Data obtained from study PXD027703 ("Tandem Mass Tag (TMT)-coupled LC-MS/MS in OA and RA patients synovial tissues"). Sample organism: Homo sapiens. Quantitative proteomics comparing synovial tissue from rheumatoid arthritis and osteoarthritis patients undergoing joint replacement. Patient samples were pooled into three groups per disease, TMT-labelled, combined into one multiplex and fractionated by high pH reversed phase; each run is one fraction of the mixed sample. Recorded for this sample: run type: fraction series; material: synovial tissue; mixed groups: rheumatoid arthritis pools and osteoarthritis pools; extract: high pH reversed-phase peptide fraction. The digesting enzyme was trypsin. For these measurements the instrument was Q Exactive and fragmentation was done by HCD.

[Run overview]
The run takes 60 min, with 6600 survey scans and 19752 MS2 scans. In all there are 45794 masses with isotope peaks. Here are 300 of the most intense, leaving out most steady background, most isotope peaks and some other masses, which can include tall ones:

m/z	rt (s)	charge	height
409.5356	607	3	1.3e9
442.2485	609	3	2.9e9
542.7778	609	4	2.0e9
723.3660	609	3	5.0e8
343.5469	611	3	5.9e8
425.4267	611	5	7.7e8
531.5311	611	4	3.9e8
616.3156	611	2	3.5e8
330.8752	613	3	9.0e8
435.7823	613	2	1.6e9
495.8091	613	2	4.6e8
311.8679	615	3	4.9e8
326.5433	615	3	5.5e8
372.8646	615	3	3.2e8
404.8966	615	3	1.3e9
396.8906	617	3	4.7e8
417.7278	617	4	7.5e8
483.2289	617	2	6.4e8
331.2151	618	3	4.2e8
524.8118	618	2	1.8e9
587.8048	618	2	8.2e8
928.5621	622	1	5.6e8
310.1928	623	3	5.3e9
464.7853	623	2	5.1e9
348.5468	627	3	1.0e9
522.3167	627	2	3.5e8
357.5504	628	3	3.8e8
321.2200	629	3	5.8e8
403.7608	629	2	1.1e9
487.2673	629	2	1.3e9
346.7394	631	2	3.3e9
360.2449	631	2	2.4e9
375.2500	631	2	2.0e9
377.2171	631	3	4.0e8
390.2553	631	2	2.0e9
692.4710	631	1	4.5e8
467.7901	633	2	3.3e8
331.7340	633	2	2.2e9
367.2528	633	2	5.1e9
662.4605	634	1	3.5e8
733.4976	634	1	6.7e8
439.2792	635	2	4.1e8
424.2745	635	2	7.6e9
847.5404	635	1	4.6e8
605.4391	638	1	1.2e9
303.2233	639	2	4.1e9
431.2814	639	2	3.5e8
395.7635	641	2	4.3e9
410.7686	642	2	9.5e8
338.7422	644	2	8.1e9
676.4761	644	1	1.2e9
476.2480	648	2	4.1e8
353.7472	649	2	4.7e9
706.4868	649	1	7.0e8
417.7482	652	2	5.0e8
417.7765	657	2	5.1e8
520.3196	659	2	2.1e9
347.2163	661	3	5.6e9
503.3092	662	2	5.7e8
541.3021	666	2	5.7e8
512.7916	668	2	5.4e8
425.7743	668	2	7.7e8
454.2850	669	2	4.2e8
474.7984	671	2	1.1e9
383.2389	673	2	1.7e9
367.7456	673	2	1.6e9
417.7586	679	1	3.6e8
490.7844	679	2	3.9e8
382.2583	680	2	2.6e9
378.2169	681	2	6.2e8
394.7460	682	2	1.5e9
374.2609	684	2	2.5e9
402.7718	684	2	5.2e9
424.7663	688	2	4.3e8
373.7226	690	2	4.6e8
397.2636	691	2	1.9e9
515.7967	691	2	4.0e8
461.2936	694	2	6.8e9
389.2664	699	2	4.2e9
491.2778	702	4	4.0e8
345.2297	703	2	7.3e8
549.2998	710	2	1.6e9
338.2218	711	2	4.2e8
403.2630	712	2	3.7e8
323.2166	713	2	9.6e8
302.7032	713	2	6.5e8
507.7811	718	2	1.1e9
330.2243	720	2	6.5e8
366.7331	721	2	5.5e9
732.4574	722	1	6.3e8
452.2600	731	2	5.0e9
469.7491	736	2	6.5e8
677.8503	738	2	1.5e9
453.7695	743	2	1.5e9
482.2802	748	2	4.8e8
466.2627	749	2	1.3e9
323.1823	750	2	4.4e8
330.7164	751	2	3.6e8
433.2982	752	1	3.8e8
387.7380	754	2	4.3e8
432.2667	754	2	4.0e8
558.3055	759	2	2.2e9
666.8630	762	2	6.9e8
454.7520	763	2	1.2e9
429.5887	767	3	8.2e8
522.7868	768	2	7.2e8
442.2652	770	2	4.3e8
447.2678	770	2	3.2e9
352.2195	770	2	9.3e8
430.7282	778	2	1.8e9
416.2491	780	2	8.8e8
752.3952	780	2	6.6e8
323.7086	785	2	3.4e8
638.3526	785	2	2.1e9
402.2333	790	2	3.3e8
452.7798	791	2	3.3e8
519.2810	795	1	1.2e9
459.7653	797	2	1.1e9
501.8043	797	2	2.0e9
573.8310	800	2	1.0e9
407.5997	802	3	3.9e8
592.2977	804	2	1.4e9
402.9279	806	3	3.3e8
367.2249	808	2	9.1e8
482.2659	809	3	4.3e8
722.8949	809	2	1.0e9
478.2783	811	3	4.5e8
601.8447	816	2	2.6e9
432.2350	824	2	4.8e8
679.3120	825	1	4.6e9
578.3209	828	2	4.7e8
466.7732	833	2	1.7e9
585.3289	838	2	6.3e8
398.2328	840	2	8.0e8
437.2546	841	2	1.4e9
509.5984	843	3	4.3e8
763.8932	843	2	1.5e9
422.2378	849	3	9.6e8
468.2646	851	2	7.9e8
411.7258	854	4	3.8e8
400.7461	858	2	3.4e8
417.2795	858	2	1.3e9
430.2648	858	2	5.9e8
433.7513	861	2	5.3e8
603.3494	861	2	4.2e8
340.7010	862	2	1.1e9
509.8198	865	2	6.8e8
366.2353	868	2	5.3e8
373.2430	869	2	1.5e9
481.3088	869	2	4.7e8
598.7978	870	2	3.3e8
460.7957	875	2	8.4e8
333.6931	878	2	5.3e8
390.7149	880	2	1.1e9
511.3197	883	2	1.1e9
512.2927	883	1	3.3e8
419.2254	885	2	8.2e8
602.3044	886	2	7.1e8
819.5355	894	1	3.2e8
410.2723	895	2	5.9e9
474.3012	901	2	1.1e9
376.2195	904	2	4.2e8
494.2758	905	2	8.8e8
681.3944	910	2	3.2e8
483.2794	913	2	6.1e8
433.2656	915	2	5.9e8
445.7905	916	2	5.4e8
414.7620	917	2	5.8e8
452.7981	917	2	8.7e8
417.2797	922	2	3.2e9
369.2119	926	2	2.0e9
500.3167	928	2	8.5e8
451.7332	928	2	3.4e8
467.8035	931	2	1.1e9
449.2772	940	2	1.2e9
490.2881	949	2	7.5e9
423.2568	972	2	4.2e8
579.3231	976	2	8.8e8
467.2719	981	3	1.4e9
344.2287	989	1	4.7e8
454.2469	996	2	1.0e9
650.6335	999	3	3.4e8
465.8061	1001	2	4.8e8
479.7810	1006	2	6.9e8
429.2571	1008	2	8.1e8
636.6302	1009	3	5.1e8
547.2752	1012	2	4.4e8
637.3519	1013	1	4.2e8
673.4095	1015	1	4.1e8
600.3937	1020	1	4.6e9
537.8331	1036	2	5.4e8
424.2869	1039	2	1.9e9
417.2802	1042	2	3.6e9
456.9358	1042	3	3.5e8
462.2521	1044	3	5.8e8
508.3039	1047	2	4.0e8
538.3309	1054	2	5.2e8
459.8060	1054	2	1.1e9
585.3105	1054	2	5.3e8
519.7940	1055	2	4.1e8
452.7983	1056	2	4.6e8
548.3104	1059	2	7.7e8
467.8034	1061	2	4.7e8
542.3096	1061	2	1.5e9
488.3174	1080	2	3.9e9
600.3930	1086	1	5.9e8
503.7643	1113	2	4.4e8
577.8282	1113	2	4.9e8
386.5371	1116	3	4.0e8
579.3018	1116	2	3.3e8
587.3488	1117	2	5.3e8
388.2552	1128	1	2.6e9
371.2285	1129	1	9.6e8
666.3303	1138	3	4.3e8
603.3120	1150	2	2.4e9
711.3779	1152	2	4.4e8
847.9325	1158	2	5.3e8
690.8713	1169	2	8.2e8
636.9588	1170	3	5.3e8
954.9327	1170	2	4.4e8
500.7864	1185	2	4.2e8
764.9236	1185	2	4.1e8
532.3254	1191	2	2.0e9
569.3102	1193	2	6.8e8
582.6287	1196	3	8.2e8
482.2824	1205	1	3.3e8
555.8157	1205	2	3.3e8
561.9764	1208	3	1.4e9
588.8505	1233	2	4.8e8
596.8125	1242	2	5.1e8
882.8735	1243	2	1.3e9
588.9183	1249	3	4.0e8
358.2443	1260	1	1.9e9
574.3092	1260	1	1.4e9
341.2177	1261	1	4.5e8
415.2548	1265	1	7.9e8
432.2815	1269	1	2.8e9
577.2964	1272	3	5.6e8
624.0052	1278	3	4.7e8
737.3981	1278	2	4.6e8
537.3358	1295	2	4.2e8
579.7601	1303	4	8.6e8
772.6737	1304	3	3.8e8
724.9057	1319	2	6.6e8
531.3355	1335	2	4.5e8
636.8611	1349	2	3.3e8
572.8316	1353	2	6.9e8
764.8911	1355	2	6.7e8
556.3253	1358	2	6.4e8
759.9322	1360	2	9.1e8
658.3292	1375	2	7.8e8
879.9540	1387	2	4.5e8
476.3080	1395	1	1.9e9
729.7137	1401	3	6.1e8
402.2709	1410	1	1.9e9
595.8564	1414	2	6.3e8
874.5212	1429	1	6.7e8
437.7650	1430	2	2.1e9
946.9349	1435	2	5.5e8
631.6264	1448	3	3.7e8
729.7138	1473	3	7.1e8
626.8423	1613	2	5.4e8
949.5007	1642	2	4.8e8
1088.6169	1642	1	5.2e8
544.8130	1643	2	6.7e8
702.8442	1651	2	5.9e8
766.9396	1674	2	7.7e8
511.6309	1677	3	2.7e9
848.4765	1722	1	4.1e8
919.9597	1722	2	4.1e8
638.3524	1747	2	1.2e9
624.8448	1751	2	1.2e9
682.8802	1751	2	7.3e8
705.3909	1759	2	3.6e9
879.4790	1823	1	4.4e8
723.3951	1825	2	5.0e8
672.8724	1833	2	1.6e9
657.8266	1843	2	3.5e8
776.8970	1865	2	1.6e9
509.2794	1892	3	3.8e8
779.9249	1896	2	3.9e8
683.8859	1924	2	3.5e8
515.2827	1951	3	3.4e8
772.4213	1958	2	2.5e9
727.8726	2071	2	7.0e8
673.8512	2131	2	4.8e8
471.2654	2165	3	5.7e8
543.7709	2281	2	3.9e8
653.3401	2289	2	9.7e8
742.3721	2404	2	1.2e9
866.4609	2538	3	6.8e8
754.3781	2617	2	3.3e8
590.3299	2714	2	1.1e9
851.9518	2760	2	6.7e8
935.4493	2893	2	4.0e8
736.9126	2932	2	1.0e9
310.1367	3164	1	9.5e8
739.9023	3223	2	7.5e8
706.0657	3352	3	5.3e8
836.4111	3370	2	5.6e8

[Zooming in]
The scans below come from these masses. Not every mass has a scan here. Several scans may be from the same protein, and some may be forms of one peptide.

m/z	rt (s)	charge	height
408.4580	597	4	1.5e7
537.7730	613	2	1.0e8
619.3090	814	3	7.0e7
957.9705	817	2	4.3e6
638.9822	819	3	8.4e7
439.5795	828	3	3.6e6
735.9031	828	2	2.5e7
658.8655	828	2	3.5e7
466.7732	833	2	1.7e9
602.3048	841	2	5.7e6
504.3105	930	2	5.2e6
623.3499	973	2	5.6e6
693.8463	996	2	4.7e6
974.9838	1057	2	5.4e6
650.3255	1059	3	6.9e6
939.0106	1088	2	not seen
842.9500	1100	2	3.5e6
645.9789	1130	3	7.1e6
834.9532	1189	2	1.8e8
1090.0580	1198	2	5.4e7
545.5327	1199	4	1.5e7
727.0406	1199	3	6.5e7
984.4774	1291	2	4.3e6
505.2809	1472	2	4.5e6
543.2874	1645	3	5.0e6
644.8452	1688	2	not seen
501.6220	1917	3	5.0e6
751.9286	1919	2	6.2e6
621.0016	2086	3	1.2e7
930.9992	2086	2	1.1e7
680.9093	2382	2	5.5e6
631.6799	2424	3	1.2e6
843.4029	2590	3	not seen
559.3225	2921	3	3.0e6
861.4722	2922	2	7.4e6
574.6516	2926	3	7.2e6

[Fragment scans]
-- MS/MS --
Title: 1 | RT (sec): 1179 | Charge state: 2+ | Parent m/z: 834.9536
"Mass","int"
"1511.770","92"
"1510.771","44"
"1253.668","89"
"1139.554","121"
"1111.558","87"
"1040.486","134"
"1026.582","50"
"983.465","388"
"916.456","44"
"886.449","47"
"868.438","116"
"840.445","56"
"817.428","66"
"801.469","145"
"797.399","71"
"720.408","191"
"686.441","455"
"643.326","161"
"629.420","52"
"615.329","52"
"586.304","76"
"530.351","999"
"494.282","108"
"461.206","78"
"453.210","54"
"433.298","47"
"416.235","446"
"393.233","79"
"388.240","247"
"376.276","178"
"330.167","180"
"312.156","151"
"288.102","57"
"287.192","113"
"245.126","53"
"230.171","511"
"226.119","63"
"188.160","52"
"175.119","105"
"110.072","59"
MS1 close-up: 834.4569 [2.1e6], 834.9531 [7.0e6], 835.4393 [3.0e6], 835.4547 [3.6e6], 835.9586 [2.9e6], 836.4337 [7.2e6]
Annotated peaks: 226.119 is internal PGA | 230.171 is tag ion | 287.192 is b1 | 376.276 is y1 | 388.240 is a2 | 416.235 is b2 | 433.298 is y2 | 453.210 is internal P(+15.99)GGPGA | 530.351 is y3 | 586.304 is b4 | 615.329 is a5 | 629.420 is y4 | 643.326 is b5 | 686.441 is y5 | 797.399 is b7 | 801.469 is y6 | 840.445 is a8 | 868.438 is b8 | 983.465 is b9 | 1026.582 is y9 | 1040.486 is b10 | 1111.558 is a11 | 1139.554 is b11 | 1253.668 is y12
Sequence: (+229.16)-GEP(+15.99)GGPGADGVPGK(+229.16) 0.75
Protein: Collagen alpha-1(III) chain (COL3A1, P02461), if the peptide is right

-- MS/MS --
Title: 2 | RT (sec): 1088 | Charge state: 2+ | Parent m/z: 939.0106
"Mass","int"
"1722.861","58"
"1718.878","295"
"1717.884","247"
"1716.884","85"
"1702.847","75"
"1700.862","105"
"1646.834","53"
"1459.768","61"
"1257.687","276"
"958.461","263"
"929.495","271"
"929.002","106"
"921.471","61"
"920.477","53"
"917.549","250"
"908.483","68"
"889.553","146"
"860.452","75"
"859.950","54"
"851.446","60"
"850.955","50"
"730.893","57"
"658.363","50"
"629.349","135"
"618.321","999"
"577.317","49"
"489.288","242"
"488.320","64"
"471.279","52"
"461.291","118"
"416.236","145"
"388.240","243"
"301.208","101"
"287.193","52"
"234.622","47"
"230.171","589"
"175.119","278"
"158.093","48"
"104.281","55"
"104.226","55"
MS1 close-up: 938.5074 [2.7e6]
Annotated peaks: 158.093 is y1-NH3 | 175.119 is y1 | 230.171 is tag ion | 287.193 is b1 | 388.240 is a2 | 416.236 is b2 | 618.321 is y6 | 629.349 is b9++ | 658.363 is y11++ | 850.955 is b14++ | 889.553 is a5 | 917.549 is b5 | 929.002 is precursor-H2O++ | 929.495 is precursor-NH3++ | 958.461 is y10 | 1257.687 is b9 | 1459.768 is y13
Sequence: (+229.16)-GESGK(+229.16)PGAN(+0.98)GLSGER isolated at M+2 0.70
Protein: Collagen alpha-1(III) chain (COL3A1, P02461), if the peptide is right

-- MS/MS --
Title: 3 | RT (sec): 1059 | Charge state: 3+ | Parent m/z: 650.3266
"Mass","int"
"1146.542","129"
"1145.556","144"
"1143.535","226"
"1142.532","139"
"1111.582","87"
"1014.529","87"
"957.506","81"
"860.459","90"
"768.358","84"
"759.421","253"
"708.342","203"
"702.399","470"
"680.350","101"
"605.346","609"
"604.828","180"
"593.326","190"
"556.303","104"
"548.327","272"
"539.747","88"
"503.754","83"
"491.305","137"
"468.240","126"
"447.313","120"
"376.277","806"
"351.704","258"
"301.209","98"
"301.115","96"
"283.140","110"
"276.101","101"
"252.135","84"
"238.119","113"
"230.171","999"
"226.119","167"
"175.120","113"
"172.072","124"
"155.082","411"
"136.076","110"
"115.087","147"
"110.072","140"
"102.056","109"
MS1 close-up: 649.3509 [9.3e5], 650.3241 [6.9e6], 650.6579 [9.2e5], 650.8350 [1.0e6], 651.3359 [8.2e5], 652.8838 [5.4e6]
Annotated peaks: 102.056 is Imm-E | 155.082 is internal GP | 172.072 is b2 | 226.119 is internal PQ | 230.171 is tag ion | 252.135 is internal GPP | 283.140 is internal GPQ | 301.115 is b3 | 351.704 is y5++ | 376.277 is y1 | 491.305 is y2 | 548.327 is y3 | 556.303 is y10++ | 604.828 is y11++ | 605.346 is y4 | 702.399 is y5 | 759.421 is y6 | 860.459 is y7
Sequence: NGETGPQGPPGPTGPGGDK(+229.16) 0.99
Protein: Collagen alpha-1(III) chain (COL3A1, P02461)

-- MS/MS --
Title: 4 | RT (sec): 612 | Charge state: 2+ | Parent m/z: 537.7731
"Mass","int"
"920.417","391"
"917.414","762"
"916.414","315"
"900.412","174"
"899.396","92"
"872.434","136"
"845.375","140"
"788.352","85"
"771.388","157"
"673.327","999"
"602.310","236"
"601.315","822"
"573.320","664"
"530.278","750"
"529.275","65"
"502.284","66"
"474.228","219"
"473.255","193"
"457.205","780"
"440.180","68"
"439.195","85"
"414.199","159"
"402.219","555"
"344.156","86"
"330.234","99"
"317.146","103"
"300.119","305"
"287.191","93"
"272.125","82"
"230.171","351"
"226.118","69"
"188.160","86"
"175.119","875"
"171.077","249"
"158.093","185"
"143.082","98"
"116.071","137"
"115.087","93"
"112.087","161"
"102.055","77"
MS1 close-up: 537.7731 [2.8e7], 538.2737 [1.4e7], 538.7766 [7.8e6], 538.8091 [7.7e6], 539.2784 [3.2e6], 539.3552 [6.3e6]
Annotated peaks: 102.055 is Imm-E | 112.087 is Imm-R-NH3 | 143.082 is internal P(+15.99)G-CO | 158.093 is y1-NH3 | 171.077 is internal P(+15.99)G | 175.119 is y1 | 230.171 is tag ion | 287.191 is b1 | 300.119 is internal P(+15.99)GE | 344.156 is y3-NH3 | 402.219 is b2 | 457.205 is y4-NH3 | 473.255 is b3 | 474.228 is y4 | 502.284 is a4 | 530.278 is b4 | 573.320 is a5 | 601.315 is b5 | 673.327 is y7 | 771.388 is b7 | 788.352 is y8
Sequence: (+229.16)-GDAGAP(+15.99)GER 0.75
Protein: Collagen alpha-1(III) chain (COL3A1, P02461), if the peptide is right

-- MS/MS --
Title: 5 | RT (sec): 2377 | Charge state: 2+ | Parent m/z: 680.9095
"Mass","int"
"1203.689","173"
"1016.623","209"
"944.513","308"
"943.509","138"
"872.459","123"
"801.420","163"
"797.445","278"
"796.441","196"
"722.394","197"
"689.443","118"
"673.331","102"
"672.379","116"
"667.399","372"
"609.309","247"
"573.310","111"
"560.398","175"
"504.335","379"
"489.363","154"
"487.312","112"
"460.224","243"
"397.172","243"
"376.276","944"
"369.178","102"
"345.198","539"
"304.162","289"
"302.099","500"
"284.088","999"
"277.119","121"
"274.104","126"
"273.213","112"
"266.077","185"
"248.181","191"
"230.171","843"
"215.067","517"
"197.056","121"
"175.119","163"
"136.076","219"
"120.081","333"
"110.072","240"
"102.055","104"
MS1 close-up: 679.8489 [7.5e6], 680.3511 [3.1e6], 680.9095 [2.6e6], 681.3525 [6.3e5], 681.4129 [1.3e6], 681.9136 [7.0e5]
Annotated peaks: 102.055 is Imm-E | 230.171 is tag ion | 345.198 is b1 | 376.276 is y1 | 460.224 is b2 | 489.363 is y2 | 560.398 is y3 | 573.310 is b3 | 672.379 is b4 | 689.443 is y4 | 801.420 is b5 | 872.459 is b6 | 1016.623 is y7
Sequence: (+229.16)-N(+0.98)DLVEALK(+229.16) 0.99
Protein: F-actin-capping protein subunit beta (CAPZB, P47756)

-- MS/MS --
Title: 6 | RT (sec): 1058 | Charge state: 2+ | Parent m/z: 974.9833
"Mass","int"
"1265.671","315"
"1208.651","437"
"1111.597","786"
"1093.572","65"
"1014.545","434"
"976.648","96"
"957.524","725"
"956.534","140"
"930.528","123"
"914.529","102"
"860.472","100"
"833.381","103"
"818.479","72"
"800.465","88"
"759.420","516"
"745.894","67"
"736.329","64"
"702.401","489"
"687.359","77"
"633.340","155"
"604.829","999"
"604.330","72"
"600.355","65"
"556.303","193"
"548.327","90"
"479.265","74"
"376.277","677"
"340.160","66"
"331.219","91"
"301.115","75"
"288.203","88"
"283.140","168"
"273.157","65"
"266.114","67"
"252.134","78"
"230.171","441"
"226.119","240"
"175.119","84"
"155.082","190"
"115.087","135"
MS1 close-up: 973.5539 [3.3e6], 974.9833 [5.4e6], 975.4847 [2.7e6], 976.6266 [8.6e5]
Same neutral mass as scan 3, in a different charge state and at about the same time. The peaks in common include scan 3's b3, y1, y3, y5, y6, y7, y10++ and y11++.
Annotated peaks: 155.082 is internal GP | 226.119 is internal PQ | 230.171 is tag ion | 252.134 is internal GPP | 283.140 is internal GPQ | 301.115 is b3 | 340.160 is internal GPQG | 376.277 is y1 | 548.327 is y3 | 556.303 is y10++ | 604.829 is y11++ | 633.340 is y12++ | 702.401 is y5 | 745.894 is y14++ | 759.420 is y6 | 860.472 is y7 | 957.524 is y8 | 1014.545 is y9 | 1111.597 is y10 | 1208.651 is y11 | 1265.671 is y12
Sequence: NGETGPQGPPGPTGPGGDK(+229.16) 0.99
Protein: Collagen alpha-1(III) chain (COL3A1, P02461)

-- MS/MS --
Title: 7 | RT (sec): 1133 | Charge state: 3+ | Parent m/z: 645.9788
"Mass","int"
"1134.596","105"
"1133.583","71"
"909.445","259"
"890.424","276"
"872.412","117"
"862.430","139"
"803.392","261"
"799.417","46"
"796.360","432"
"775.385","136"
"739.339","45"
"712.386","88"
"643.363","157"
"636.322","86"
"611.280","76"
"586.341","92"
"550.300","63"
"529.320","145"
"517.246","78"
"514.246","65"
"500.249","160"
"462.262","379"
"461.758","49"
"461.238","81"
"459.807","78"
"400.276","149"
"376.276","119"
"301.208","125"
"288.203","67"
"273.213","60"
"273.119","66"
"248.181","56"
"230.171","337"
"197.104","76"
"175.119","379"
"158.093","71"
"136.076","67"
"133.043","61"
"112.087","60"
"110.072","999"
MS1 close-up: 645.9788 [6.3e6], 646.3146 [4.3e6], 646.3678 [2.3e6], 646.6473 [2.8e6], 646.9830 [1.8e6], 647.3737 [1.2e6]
Annotated peaks: 110.072 is Imm-H | 112.087 is Imm-R-NH3 | 133.043 is Imm-C(cam) | 136.076 is Imm-Y | 158.093 is y1-NH3 | 175.119 is y1 | 230.171 is tag ion | 273.119 is y2-NH3 | 273.213 is a1 | 301.208 is b1 | 400.276 is b2 | 514.246 is b8++ | 529.320 is b3 | 586.341 is b4 | 611.280 is y5 | 643.363 is b5 | 739.339 is y6 | 796.360 is y7 | 803.392 is b6 | 862.430 is a7 | 872.412 is b7-H2O | 890.424 is b7 | 909.445 is y8
Sequence: (+229.16)-AVEGGC(+57.02)SHLGQSYADR 0.99
Protein: Collagen alpha-1(III) chain (COL3A1, P02461)

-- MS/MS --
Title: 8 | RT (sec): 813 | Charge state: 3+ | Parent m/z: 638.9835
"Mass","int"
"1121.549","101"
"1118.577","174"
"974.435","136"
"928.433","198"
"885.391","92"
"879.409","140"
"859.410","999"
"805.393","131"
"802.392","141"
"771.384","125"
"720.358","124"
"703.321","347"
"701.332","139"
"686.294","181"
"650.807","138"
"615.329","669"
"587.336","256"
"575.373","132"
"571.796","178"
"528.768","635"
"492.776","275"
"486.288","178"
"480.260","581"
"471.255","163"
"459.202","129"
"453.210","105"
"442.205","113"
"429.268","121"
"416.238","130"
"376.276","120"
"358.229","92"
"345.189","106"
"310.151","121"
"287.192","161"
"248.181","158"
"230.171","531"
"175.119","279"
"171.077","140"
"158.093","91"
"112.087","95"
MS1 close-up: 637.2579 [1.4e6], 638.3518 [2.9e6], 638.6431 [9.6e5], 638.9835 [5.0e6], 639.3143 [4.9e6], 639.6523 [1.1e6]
Annotated peaks: 112.087 is Imm-R-NH3 | 158.093 is y1-NH3 | 171.077 is internal P(+15.99)G | 175.119 is y1 | 230.171 is tag ion | 287.192 is b1 | 358.229 is b2 | 429.268 is b3 | 442.205 is internal P(+15.99)GRD | 459.202 is y4-NH3 | 471.255 is b8++ | 486.288 is b4 | 528.768 is b9++ | 587.336 is a5 | 615.329 is b5 | 650.807 is y13++ | 686.294 is y7-NH3 | 703.321 is y7 | 720.358 is b14++ | 802.392 is y8 | 805.393 is b16++ | 859.410 is y9 | 974.435 is y10
Sequence: (+229.16)-GAAGEP(+15.99)GRDGVP(+15.99)GGP(+15.99)GMR 0.70
Protein: Collagen alpha-1(III) chain (COL3A1, P02461), if the peptide is right

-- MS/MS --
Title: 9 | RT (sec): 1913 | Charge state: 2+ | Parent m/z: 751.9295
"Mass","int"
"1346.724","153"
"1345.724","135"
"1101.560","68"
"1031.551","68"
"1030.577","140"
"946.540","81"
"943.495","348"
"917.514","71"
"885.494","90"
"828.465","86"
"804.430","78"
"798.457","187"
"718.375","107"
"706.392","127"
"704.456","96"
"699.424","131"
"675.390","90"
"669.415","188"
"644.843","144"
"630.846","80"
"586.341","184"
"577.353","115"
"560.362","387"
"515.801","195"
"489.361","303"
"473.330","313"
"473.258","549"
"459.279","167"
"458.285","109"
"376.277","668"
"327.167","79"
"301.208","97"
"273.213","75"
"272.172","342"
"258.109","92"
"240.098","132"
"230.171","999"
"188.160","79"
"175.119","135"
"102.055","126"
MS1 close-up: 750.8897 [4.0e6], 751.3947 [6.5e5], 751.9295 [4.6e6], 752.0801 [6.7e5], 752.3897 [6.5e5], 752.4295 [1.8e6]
Annotated peaks: 102.055 is Imm-E | 230.171 is tag ion | 273.213 is a1 | 301.208 is b1 | 376.277 is y1 | 473.258 is b3 | 473.330 is y2 | 515.801 is y7++ | 560.362 is y3 | 586.341 is b4 | 675.390 is y4 | 699.424 is b5 | 804.430 is y5 | 828.465 is b6 | 917.514 is y6 | 943.495 is b7
Sequence: (+229.16)-AGDLLEDSPK(+229.16) 0.99
Protein: Hepatoma-derived growth factor (HDGF, P51858)

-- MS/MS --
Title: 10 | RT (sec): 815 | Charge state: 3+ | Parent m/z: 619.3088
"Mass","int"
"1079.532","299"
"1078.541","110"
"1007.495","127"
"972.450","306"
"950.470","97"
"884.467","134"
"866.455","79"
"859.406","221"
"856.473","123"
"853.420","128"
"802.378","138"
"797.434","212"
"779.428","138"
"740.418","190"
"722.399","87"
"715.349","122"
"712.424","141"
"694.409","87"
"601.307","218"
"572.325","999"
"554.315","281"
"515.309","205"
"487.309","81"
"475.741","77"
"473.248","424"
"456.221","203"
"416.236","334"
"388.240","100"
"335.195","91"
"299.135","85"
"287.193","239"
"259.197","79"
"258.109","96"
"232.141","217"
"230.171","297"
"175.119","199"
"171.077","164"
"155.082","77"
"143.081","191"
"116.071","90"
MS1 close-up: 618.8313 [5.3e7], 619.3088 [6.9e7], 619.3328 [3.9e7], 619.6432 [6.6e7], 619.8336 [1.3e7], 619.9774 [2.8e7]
Annotated peaks: 143.081 is internal P(+15.99)G-CO | 155.082 is internal GP | 171.077 is internal P(+15.99)G | 175.119 is y1 | 230.171 is tag ion | 258.109 is internal GSP(+15.99) | 259.197 is a1 | 287.193 is b1 | 299.135 is internal P(+15.99)GQ | 388.240 is a2 | 416.236 is b2 | 456.221 is y4-NH3 | 473.248 is y4 | 487.309 is a3 | 515.309 is b3 | 554.315 is b4-H2O | 572.325 is b4 | 601.307 is y6 | 712.424 is a6 | 715.349 is y7 | 722.399 is b6-H2O | 740.418 is b6 | 779.428 is b7-H2O | 797.434 is b7 | 802.378 is y8 | 856.473 is a8 | 859.406 is y9 | 866.455 is b8-H2O | 884.467 is b8 | 972.450 is y10
Sequence: (+229.16)-GEVGPAGSP(+15.99)GSNGAP(+15.99)GQR 0.75
Protein: Collagen alpha-1(III) chain (COL3A1, P02461), if the peptide is right

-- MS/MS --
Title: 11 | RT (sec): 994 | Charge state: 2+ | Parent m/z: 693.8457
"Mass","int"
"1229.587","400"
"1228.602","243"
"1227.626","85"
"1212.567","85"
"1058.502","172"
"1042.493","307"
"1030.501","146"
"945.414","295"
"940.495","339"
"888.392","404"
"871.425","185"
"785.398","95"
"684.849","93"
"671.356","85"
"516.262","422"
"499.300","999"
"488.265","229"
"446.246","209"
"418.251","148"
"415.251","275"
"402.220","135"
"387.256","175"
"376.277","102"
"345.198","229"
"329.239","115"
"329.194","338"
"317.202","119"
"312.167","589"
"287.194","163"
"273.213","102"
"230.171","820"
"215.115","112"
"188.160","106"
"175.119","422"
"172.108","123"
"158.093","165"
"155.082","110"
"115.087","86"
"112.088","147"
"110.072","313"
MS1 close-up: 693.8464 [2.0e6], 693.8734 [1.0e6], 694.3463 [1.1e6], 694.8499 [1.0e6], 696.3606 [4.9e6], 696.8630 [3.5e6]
Annotated peaks: 112.088 is Imm-R-NH3 | 155.082 is internal PG | 158.093 is y1-NH3 | 175.119 is y1 | 215.115 is y2-NH3 | 230.171 is tag ion | 312.167 is y3-NH3 | 317.202 is a1 | 329.194 is y3 | 345.198 is b1 | 402.220 is b2 | 488.265 is a3 | 499.300 is y5 | 516.262 is b3 | 871.425 is y9 | 888.392 is b7 | 945.414 is b8 | 1030.501 is a9 | 1042.493 is y11 | 1058.502 is b9 | 1212.567 is b11
Sequence: (+229.16)-DGNP(+15.99)GSDGLPGR 0.70
Protein: Collagen alpha-1(III) chain (COL3A1, P02461), if the peptide is right

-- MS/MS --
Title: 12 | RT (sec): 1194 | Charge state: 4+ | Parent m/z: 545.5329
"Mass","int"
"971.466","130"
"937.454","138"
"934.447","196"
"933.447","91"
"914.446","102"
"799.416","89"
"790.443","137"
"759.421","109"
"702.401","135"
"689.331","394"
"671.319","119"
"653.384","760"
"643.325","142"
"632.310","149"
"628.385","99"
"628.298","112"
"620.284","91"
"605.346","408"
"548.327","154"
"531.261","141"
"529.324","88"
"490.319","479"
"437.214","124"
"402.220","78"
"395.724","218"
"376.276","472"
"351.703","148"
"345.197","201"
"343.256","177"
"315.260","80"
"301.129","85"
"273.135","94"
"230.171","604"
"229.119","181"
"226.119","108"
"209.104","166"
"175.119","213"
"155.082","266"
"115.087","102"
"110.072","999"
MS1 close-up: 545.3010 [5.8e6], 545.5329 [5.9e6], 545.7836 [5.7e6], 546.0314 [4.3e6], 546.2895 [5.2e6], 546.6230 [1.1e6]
Relative to scan 3, the neutral mass is about 230.14 Da heavier. Shared peaks include scan 3's y1, y3, y4, y5, y5++ and y6. Moved by the same mass: scan 3's b2 to 402.220, b3 to 531.261.
Annotated peaks: 230.171 is tag ion | 345.197 is b1 | 351.703 is y5++ | 376.276 is y1 | 402.220 is b2 | 531.261 is b3 | 548.327 is y3 | 605.346 is y4 | 632.310 is b4 | 671.319 is b5-H2O | 689.331 is b5 | 702.401 is y5 | 759.421 is y6 | 914.446 is b7 | 971.466 is b8
Sequence: (+229.16)-N(+0.98)GETGPQGPPGPTGPGGDK(+229.16) 0.99
Protein: Collagen alpha-1(III) chain (COL3A1, P02461)

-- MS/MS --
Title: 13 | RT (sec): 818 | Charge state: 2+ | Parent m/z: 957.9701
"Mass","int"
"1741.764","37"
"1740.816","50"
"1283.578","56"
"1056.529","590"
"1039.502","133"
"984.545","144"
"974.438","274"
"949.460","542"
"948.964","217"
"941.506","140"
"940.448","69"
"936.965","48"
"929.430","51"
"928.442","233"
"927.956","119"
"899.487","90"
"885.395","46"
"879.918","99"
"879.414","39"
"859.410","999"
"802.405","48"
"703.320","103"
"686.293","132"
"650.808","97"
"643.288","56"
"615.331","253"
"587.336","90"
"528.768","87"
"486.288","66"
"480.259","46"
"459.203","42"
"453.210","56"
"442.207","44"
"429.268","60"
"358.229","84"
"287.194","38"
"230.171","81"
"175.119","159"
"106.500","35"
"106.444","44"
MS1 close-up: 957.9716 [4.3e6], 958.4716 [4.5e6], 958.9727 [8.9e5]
Annotated peaks: 175.119 is y1 | 230.171 is tag ion | 287.194 is b1 | 358.229 is b2 | 429.268 is b3 | 442.207 is internal P(+15.99)GRD | 459.203 is y4-NH3 | 486.288 is b4 | 528.768 is b9++ | 587.336 is a5 | 615.331 is b5 | 650.808 is y13++ | 686.293 is y7-NH3 | 703.320 is y7 | 859.410 is y9 | 941.506 is b8 | 948.964 is precursor-H2O++ | 949.460 is precursor-NH3++ | 974.438 is y10 | 1039.502 is b9-NH3 | 1056.529 is b9 | 1283.578 is y13-NH3 | 1740.816 is b17
Sequence: (+229.16)-GAAGEP(+15.99)GRDGVP(+15.99)GGP(+15.99)GMR 0.60 / (+229.16)-GAAGEP(+15.99)GRDGVP(+15.99)GGPGM(+15.99)R 0.10
Same sequence; the site is what is uncertain.
Protein: Collagen alpha-1(III) chain (COL3A1, P02461), if the peptide is right

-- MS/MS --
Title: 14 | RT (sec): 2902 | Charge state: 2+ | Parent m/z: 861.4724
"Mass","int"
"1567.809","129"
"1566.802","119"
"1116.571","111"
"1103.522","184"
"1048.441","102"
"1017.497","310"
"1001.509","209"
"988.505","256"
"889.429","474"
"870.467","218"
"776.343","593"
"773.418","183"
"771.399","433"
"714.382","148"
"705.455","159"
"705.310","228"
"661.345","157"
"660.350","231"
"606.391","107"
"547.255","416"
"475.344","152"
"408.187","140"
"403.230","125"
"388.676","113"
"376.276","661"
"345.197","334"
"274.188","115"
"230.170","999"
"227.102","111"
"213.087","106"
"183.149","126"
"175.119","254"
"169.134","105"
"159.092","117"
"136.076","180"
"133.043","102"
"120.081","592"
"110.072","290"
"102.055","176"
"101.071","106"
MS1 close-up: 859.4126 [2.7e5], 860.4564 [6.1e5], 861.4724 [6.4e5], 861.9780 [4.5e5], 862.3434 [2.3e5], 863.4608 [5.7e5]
Annotated peaks: 102.055 is Imm-E | 230.170 is tag ion | 345.197 is b1 | 376.276 is y1 | 475.344 is y2 | 547.255 is b3 | 606.391 is y3 | 660.350 is b4 | 705.455 is y4 | 773.418 is b5 | 1017.497 is b7 | 1116.571 is b8
Sequence: (+229.16)-DSDIIEDVMVK(+229.16) 0.99
Protein: Endonuclease domain-containing 1 protein (ENDOD1, O94919)

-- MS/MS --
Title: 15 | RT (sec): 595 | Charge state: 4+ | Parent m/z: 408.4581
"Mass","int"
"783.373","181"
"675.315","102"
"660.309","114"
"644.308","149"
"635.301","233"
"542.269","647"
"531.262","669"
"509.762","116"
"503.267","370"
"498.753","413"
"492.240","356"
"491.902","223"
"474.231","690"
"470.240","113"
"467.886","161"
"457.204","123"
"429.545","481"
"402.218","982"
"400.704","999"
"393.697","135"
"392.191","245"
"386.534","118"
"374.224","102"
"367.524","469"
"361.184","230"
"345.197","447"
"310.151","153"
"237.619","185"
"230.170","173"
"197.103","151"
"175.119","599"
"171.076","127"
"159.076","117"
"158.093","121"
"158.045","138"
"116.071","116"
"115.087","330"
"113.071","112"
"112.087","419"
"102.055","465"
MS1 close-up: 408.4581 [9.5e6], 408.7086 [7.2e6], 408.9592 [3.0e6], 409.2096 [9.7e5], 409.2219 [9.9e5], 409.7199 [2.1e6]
Annotated peaks: 102.055 is Imm-E | 112.087 is Imm-R-NH3 | 158.093 is y1-NH3 | 171.076 is internal P(+15.99)G | 175.119 is y1 | 230.170 is tag ion | 237.619 is y4++ | 345.197 is b1 | 361.184 is y3 | 367.524 is y10+++ | 374.224 is a2 | 386.534 is b9+++ | 392.191 is y7-NH3++ | 400.704 is y7++ | 402.218 is b2 | 429.545 is y12+++ | 457.204 is y4-NH3 | 470.240 is y8-NH3++ | 474.231 is y4 | 492.240 is b8-H2O++ | 498.753 is y9-NH3++ | 503.267 is a3 | 531.262 is b3 | 542.269 is y10-NH3++ | 635.301 is y12-NH3++ | 675.315 is b5 | 783.373 is y7-NH3
Sequence: (+229.16)-DGESGRP(+15.99)GRP(+15.99)GER 0.70
Protein: Collagen alpha-1(III) chain (COL3A1, P02461), if the peptide is right

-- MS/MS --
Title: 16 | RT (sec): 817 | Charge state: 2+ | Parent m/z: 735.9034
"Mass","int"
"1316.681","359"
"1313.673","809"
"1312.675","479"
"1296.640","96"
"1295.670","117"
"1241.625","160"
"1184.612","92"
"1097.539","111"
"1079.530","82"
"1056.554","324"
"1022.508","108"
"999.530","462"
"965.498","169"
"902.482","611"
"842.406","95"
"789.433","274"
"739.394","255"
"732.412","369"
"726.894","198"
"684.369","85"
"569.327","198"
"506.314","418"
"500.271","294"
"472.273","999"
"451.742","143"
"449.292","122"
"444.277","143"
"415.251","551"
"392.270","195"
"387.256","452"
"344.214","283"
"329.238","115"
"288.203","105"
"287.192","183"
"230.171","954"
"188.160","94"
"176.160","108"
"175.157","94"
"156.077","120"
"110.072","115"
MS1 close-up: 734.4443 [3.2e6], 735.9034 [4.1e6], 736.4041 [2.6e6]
Annotated peaks: none
Sequence: none found

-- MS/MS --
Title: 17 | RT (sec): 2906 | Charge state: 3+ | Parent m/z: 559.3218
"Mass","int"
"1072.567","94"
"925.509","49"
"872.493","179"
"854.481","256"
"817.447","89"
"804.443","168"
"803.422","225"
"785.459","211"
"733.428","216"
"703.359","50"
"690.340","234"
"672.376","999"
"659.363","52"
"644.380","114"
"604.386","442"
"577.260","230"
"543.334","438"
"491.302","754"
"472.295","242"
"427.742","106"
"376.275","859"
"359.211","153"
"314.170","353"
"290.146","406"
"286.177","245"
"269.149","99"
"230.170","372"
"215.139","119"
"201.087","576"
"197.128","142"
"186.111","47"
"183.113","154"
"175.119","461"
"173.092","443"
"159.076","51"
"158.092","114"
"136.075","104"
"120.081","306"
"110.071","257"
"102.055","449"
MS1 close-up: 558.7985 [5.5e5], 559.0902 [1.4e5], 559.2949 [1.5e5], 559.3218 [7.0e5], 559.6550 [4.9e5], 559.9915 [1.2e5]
Annotated peaks: 102.055 is Imm-E | 159.076 is internal SA | 173.092 is internal AE-CO | 201.087 is internal AE | 230.170 is tag ion | 314.170 is internal LAE | 359.211 is b1 | 376.275 is y1 | 472.295 is b2 | 491.302 is y2 | 543.334 is b3 | 604.386 is y3 | 644.380 is a4 | 672.376 is b4 | 733.428 is y4 | 785.459 is b5 | 854.481 is b6-H2O | 872.493 is b6 | 1072.567 is b8
Sequence: (+229.16)-ELAELSAELDK(+229.16) 0.99
Protein: Vinexin (SORBS3, O60504)

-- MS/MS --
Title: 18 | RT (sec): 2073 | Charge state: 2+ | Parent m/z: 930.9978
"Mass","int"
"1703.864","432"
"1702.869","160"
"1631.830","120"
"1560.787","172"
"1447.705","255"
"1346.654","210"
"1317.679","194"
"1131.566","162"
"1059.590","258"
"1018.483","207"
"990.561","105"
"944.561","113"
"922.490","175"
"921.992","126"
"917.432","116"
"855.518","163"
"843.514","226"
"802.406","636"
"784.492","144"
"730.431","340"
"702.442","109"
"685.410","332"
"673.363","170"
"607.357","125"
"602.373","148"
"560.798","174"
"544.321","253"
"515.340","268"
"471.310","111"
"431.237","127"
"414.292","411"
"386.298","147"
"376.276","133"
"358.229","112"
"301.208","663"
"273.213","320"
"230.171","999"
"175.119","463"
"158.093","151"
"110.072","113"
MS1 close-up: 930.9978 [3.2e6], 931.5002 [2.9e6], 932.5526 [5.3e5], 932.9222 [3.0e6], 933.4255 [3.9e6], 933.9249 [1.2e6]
Annotated peaks: 158.093 is y1-NH3 | 175.119 is y1 | 230.171 is tag ion | 273.213 is a1 | 301.208 is b1 | 386.298 is a2 | 414.292 is b2 | 431.237 is y4 | 515.340 is b3 | 544.321 is y5 | 602.373 is b4 | 673.363 is y6 | 730.431 is b5 | 802.406 is y7 | 843.514 is b6 | 917.432 is y8 | 921.992 is precursor-H2O++ | 922.490 is precursor-NH3++ | 944.561 is b7 | 1018.483 is y9 | 1059.590 is b8 | 1131.566 is y10 | 1317.679 is b10 | 1346.654 is y12 | 1447.705 is y13 | 1560.787 is y14
Sequence: (+229.16)-ALTSQLTDEELAQGR 0.99
Protein: NAD-dependent malic enzyme, mitochondrial (ME2, P23368)

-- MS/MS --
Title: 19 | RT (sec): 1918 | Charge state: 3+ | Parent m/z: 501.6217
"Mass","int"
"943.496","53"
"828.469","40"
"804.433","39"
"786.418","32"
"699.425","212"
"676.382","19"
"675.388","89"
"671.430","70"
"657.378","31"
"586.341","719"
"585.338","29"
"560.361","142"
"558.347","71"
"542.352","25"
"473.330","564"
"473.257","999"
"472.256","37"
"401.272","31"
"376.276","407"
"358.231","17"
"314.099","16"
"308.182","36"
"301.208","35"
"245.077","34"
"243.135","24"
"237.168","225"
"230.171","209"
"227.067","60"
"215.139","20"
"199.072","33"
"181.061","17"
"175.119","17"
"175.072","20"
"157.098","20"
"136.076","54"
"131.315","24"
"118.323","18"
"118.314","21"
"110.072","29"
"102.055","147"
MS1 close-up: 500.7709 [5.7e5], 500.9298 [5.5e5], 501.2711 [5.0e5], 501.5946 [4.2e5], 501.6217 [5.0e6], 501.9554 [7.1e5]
Same neutral mass as scan 9, at another charge and at about the same time. The peaks in common include that scan's b5, b6, b7, y1, y2, y3, y4 and y5.
Annotated peaks: 102.055 is Imm-E | 215.139 is internal LE-CO | 227.067 is internal ED-H2O | 230.171 is tag ion | 237.168 is y2++ | 243.135 is internal LE | 245.077 is internal ED | 301.208 is b1 | 358.231 is b2 | 376.276 is y1 | 473.257 is b3 | 473.330 is y2 | 542.352 is y3-H2O | 558.347 is a4 | 560.361 is y3 | 586.341 is b4 | 657.378 is y4-H2O | 671.430 is a5 | 675.388 is y4 | 699.425 is b5 | 786.418 is y5-H2O | 804.433 is y5 | 828.469 is b6 | 943.496 is b7
Sequence: (+229.16)-AGDLLEDSPK(+229.16) 0.99
Protein: Hepatoma-derived growth factor (HDGF, P51858)

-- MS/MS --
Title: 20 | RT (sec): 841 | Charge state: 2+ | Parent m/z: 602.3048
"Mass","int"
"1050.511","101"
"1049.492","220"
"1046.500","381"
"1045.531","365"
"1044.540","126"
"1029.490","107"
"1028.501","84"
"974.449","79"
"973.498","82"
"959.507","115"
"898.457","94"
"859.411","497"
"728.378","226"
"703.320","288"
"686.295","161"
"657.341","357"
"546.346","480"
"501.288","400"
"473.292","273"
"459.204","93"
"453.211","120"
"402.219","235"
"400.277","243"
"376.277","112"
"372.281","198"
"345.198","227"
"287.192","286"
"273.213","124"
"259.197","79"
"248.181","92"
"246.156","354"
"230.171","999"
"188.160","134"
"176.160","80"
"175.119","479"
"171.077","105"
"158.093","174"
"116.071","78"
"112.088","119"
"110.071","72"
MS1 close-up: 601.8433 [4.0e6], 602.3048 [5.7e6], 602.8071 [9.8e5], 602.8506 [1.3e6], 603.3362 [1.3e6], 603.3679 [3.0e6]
Annotated peaks: 112.088 is Imm-R-NH3 | 158.093 is y1-NH3 | 175.119 is y1 | 230.171 is tag ion | 345.198 is b1 | 402.219 is b2 | 459.204 is y4-NH3 | 473.292 is a3 | 501.288 is b3 | 686.295 is y7-NH3 | 703.320 is y7 | 728.378 is b6 | 859.411 is y9 | 898.457 is b8 | 1029.490 is b9
Sequence: (+229.16)-DGVP(+15.99)GGP(+15.99)GMR 0.70
Protein: Collagen alpha-1(III) chain (COL3A1, P02461), if the peptide is right

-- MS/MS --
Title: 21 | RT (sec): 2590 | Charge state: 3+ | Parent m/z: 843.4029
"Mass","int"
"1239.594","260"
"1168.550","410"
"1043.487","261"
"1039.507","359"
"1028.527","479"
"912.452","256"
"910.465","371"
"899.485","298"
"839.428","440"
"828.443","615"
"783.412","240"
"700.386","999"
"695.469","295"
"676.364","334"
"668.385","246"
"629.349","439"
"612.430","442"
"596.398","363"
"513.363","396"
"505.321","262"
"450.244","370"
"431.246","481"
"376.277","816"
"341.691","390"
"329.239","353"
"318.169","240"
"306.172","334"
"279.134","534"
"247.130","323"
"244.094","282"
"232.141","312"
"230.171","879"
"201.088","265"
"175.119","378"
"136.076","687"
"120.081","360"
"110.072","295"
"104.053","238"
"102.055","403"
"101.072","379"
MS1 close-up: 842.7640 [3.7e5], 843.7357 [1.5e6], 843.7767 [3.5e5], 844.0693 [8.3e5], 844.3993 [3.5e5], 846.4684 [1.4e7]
Annotated peaks: 101.072 is Imm-Q | 102.055 is Imm-E | 136.076 is Imm-Y | 175.119 is y1 | 201.088 is internal AE | 230.171 is tag ion | 232.141 is y2 | 431.246 is b2 | 629.349 is b4 | 676.364 is y6 | 700.386 is b5 | 828.443 is b6 | 839.428 is y7 | 899.485 is b7 | 910.465 is y8 | 1028.527 is b8 | 1039.507 is y9 | 1168.550 is y10 | 1239.594 is y11
Sequence: (+229.16)-SNPTAQAEC(+57.02)TAEEAYTLTEGR 0.99
Protein: NAD-dependent malic enzyme, mitochondrial (ME2, P23368)

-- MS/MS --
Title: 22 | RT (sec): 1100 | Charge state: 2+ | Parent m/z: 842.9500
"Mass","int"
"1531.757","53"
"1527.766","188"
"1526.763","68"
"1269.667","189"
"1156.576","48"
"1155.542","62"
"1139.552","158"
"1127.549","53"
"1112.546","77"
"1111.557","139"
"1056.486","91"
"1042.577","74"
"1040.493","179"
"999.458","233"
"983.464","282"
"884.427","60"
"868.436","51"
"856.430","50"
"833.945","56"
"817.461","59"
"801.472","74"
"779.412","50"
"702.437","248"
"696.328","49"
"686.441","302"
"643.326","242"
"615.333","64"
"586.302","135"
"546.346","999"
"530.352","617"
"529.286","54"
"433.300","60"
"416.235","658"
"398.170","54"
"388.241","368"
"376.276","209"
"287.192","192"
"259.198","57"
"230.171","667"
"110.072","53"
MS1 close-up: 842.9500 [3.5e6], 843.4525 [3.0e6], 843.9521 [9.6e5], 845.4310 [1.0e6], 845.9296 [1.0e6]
Annotated peaks: 230.171 is tag ion | 259.198 is a1 | 287.192 is b1 | 376.276 is y1 | 388.241 is a2 | 398.170 is internal PGADG | 416.235 is b2 | 433.300 is y2 | 529.286 is b3 | 546.346 is y3 | 586.302 is b4 | 615.333 is a5 | 643.326 is b5 | 702.437 is y5 | 817.461 is y6 | 833.945 is precursor-H2O++ | 868.436 is b8 | 983.464 is b9 | 1040.493 is b10 | 1042.577 is y9 | 1111.557 is a11 | 1139.552 is b11 | 1269.667 is y12
Sequence: (+229.16)-GEP(+15.99)GGPGADGVP(+15.99)GK(+229.16) 0.70
Protein: Collagen alpha-1(III) chain (COL3A1, P02461), if the peptide is right

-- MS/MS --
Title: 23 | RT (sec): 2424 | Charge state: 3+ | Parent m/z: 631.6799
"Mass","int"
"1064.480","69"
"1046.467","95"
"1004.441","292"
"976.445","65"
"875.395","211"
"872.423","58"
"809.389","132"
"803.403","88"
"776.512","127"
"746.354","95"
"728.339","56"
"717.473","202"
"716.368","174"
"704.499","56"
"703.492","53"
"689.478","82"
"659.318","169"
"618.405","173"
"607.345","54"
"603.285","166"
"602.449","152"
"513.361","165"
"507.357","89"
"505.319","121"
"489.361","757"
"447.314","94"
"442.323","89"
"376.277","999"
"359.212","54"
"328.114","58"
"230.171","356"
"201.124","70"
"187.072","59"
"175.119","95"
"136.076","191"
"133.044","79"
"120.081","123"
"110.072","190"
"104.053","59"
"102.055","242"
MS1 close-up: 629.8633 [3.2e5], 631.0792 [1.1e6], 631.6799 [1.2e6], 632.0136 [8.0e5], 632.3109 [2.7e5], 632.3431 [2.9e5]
Annotated peaks: 102.055 is Imm-E | 201.124 is internal LS | 230.171 is tag ion | 359.212 is b1 | 376.277 is y1 | 489.361 is y2 | 602.449 is y3 | 659.318 is b4 | 689.478 is y4 | 728.339 is b5-H2O | 746.354 is b5 | 776.512 is y5 | 875.395 is b6 | 976.445 is a7 | 1004.441 is b7
Sequence: (+229.16)-EGQDSEELSSLIK(+229.16) 0.99
Protein: Hormone-sensitive lipase (LIPE, Q05469)

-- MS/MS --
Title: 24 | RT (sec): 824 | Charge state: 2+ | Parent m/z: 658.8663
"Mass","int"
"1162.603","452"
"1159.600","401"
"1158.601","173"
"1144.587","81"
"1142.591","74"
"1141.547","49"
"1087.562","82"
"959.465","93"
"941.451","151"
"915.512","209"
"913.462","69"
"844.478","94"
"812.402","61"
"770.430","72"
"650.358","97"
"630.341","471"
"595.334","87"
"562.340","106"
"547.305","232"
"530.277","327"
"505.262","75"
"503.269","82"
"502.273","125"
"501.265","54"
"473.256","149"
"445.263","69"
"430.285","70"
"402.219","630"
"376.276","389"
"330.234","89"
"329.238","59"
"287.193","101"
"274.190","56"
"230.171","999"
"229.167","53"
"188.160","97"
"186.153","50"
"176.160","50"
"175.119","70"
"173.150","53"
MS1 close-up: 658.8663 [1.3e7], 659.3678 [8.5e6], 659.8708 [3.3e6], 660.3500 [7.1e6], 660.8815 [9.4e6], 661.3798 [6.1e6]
Annotated peaks: 230.171 is tag ion | 287.193 is b1 | 376.276 is y1 | 402.219 is b2 | 445.263 is a3 | 473.256 is b3 | 530.277 is b4 | 562.340 is y3 | 650.358 is precursor-NH3++ | 770.430 is y5-NH3 | 844.478 is y6 | 913.462 is a8 | 915.512 is y7 | 941.451 is b8
Sequence: (+229.16)-GDAGQPGEK(+229.16) 0.99
Protein: Collagen alpha-1(III) chain (COL3A1, P02461)

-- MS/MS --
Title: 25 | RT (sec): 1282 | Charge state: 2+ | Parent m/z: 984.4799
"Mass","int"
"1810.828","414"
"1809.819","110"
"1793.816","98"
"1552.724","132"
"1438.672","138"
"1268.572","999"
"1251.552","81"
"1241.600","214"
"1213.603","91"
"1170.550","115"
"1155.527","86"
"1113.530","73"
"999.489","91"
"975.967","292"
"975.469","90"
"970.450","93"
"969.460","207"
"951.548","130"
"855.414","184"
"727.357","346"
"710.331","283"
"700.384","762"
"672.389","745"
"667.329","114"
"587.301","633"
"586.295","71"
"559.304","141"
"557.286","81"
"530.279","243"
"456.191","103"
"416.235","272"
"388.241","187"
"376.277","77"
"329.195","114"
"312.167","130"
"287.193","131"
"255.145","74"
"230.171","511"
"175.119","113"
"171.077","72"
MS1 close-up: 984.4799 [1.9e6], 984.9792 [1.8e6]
Annotated peaks: 171.077 is internal P(+15.99)G | 175.119 is y1 | 230.171 is tag ion | 255.145 is y2-NH3 | 287.193 is b1 | 312.167 is y3-NH3 | 329.195 is y3 | 388.241 is a2 | 416.235 is b2 | 456.191 is internal P(+15.99)GPMG | 530.279 is b3 | 557.286 is y5 | 559.304 is a4 | 587.301 is b4 | 672.389 is a5 | 700.384 is b5 | 710.331 is y7-NH3 | 727.357 is y7 | 855.414 is y9 | 969.460 is y10 | 975.469 is precursor-H2O++ | 975.967 is precursor-NH3++ | 999.489 is b8 | 1113.530 is b9 | 1155.527 is y12 | 1170.550 is b10 | 1213.603 is a11 | 1241.600 is b11 | 1251.552 is y13-NH3 | 1268.572 is y13 | 1438.672 is y15 | 1552.724 is y16 | 1793.816 is b17
Sequence: (+229.16)-GENGLP(+15.99)GENGAP(+15.99)GPMGPR 0.75
Protein: Collagen alpha-1(III) chain (COL3A1, P02461), if the peptide is right

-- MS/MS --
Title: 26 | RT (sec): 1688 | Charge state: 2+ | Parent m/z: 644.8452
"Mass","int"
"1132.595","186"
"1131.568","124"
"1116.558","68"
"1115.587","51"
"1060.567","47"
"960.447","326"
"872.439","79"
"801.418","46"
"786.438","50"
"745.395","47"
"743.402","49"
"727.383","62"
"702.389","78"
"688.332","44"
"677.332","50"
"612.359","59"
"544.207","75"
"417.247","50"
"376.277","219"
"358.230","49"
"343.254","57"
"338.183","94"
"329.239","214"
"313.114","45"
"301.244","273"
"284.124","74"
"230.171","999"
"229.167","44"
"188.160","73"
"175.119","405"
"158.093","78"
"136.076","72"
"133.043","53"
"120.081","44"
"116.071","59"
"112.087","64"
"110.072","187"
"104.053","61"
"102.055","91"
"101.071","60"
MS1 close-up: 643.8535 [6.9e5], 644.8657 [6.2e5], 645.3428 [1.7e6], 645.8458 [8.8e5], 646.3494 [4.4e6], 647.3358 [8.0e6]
Annotated peaks: 102.055 is Imm-E | 104.053 is Imm-M | 112.087 is Imm-R-NH3 | 158.093 is y1-NH3 | 175.119 is y1 | 230.171 is tag ion | 284.124 is internal PGE | 301.244 is a1 | 329.239 is b1 | 417.247 is y3 | 544.207 is internal PGEME | 612.359 is b4 | 677.332 is y5 | 743.402 is b5 | 872.439 is b6 | 960.447 is y8
Sequence: (+229.16)-VPGEMEIER 0.99
Protein: Cytoglobin (CYGB, Q8WWM9)

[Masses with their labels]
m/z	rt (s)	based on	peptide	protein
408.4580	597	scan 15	(+229.16)-DGESGRP(+15.99)GRP(+15.99)GER (uncertain)	COL3A1, if the peptide is right
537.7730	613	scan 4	(+229.16)-GDAGAP(+15.99)GER (uncertain)	COL3A1, if the peptide is right
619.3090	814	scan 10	(+229.16)-GEVGPAGSP(+15.99)GSNGAP(+15.99)GQR (uncertain)	COL3A1, if the peptide is right
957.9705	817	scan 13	(+229.16)-GAAGEP(+15.99)GRDGVP(+15.99)GGP(+15.99)GMR (uncertain)	COL3A1, if the peptide is right
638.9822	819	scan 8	(+229.16)-GAAGEP(+15.99)GRDGVP(+15.99)GGP(+15.99)GMR (uncertain)	COL3A1, if the peptide is right
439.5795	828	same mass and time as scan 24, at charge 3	(+229.16)-GDAGQPGEK(+229.16)	COL3A1
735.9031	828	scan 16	not assigned	-
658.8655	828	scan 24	(+229.16)-GDAGQPGEK(+229.16)	COL3A1
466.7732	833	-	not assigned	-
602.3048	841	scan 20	(+229.16)-DGVP(+15.99)GGP(+15.99)GMR (uncertain)	COL3A1, if the peptide is right
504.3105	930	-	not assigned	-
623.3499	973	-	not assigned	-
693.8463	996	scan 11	(+229.16)-DGNP(+15.99)GSDGLPGR (uncertain)	COL3A1, if the peptide is right
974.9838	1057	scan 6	NGETGPQGPPGPTGPGGDK(+229.16)	COL3A1
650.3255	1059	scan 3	NGETGPQGPPGPTGPGGDK(+229.16)	COL3A1
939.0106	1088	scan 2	(+229.16)-GESGK(+229.16)PGAN(+0.98)GLSGER isolated at M+2 (uncertain)	COL3A1, if the peptide is right
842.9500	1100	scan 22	(+229.16)-GEP(+15.99)GGPGADGVP(+15.99)GK(+229.16) (uncertain)	COL3A1, if the peptide is right
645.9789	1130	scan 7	(+229.16)-AVEGGC(+57.02)SHLGQSYADR	COL3A1
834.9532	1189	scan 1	(+229.16)-GEP(+15.99)GGPGADGVPGK(+229.16) (uncertain)	COL3A1, if the peptide is right
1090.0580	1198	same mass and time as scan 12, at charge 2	(+229.16)-N(+0.98)GETGPQGPPGPTGPGGDK(+229.16)	COL3A1
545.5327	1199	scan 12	(+229.16)-N(+0.98)GETGPQGPPGPTGPGGDK(+229.16)	COL3A1
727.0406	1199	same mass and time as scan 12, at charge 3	(+229.16)-N(+0.98)GETGPQGPPGPTGPGGDK(+229.16)	COL3A1
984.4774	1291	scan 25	(+229.16)-GENGLP(+15.99)GENGAP(+15.99)GPMGPR (uncertain)	COL3A1, if the peptide is right
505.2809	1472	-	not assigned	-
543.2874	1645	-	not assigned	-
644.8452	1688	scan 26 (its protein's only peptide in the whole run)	(+229.16)-VPGEMEIER	CYGB (rests on one peptide)
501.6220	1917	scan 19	(+229.16)-AGDLLEDSPK(+229.16)	HDGF
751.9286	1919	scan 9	(+229.16)-AGDLLEDSPK(+229.16)	HDGF
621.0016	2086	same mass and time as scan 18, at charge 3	(+229.16)-ALTSQLTDEELAQGR	ME2
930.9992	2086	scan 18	(+229.16)-ALTSQLTDEELAQGR	ME2
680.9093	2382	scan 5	(+229.16)-N(+0.98)DLVEALK(+229.16)	CAPZB
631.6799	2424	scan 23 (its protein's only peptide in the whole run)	(+229.16)-EGQDSEELSSLIK(+229.16)	LIPE (rests on one peptide)
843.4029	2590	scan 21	(+229.16)-SNPTAQAEC(+57.02)TAEEAYTLTEGR	ME2
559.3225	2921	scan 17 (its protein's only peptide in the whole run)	(+229.16)-ELAELSAELDK(+229.16)	SORBS3 (rests on one peptide)
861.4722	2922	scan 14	(+229.16)-DSDIIEDVMVK(+229.16)	ENDOD1
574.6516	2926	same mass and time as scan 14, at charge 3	(+229.16)-DSDIIEDVMVK(+229.16)	ENDOD1

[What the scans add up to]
- Scans 3, 6, 7, 12 and 24: 3 peptides of Collagen alpha-1(III) chain (COL3A1, P02461). These scans cover residues 27-42, 611-629 and 924-932 of its 1466 residues. Scans 1, 2, 4, 8, 10, 11, 13, 15, 20, 22 and 25 may belong here too.
- Scans 18 and 21: 2 peptides of NAD-dependent malic enzyme, mitochondrial (ME2, P23368). These scans cover residues 420-440 and 497-511 of its 584 residues.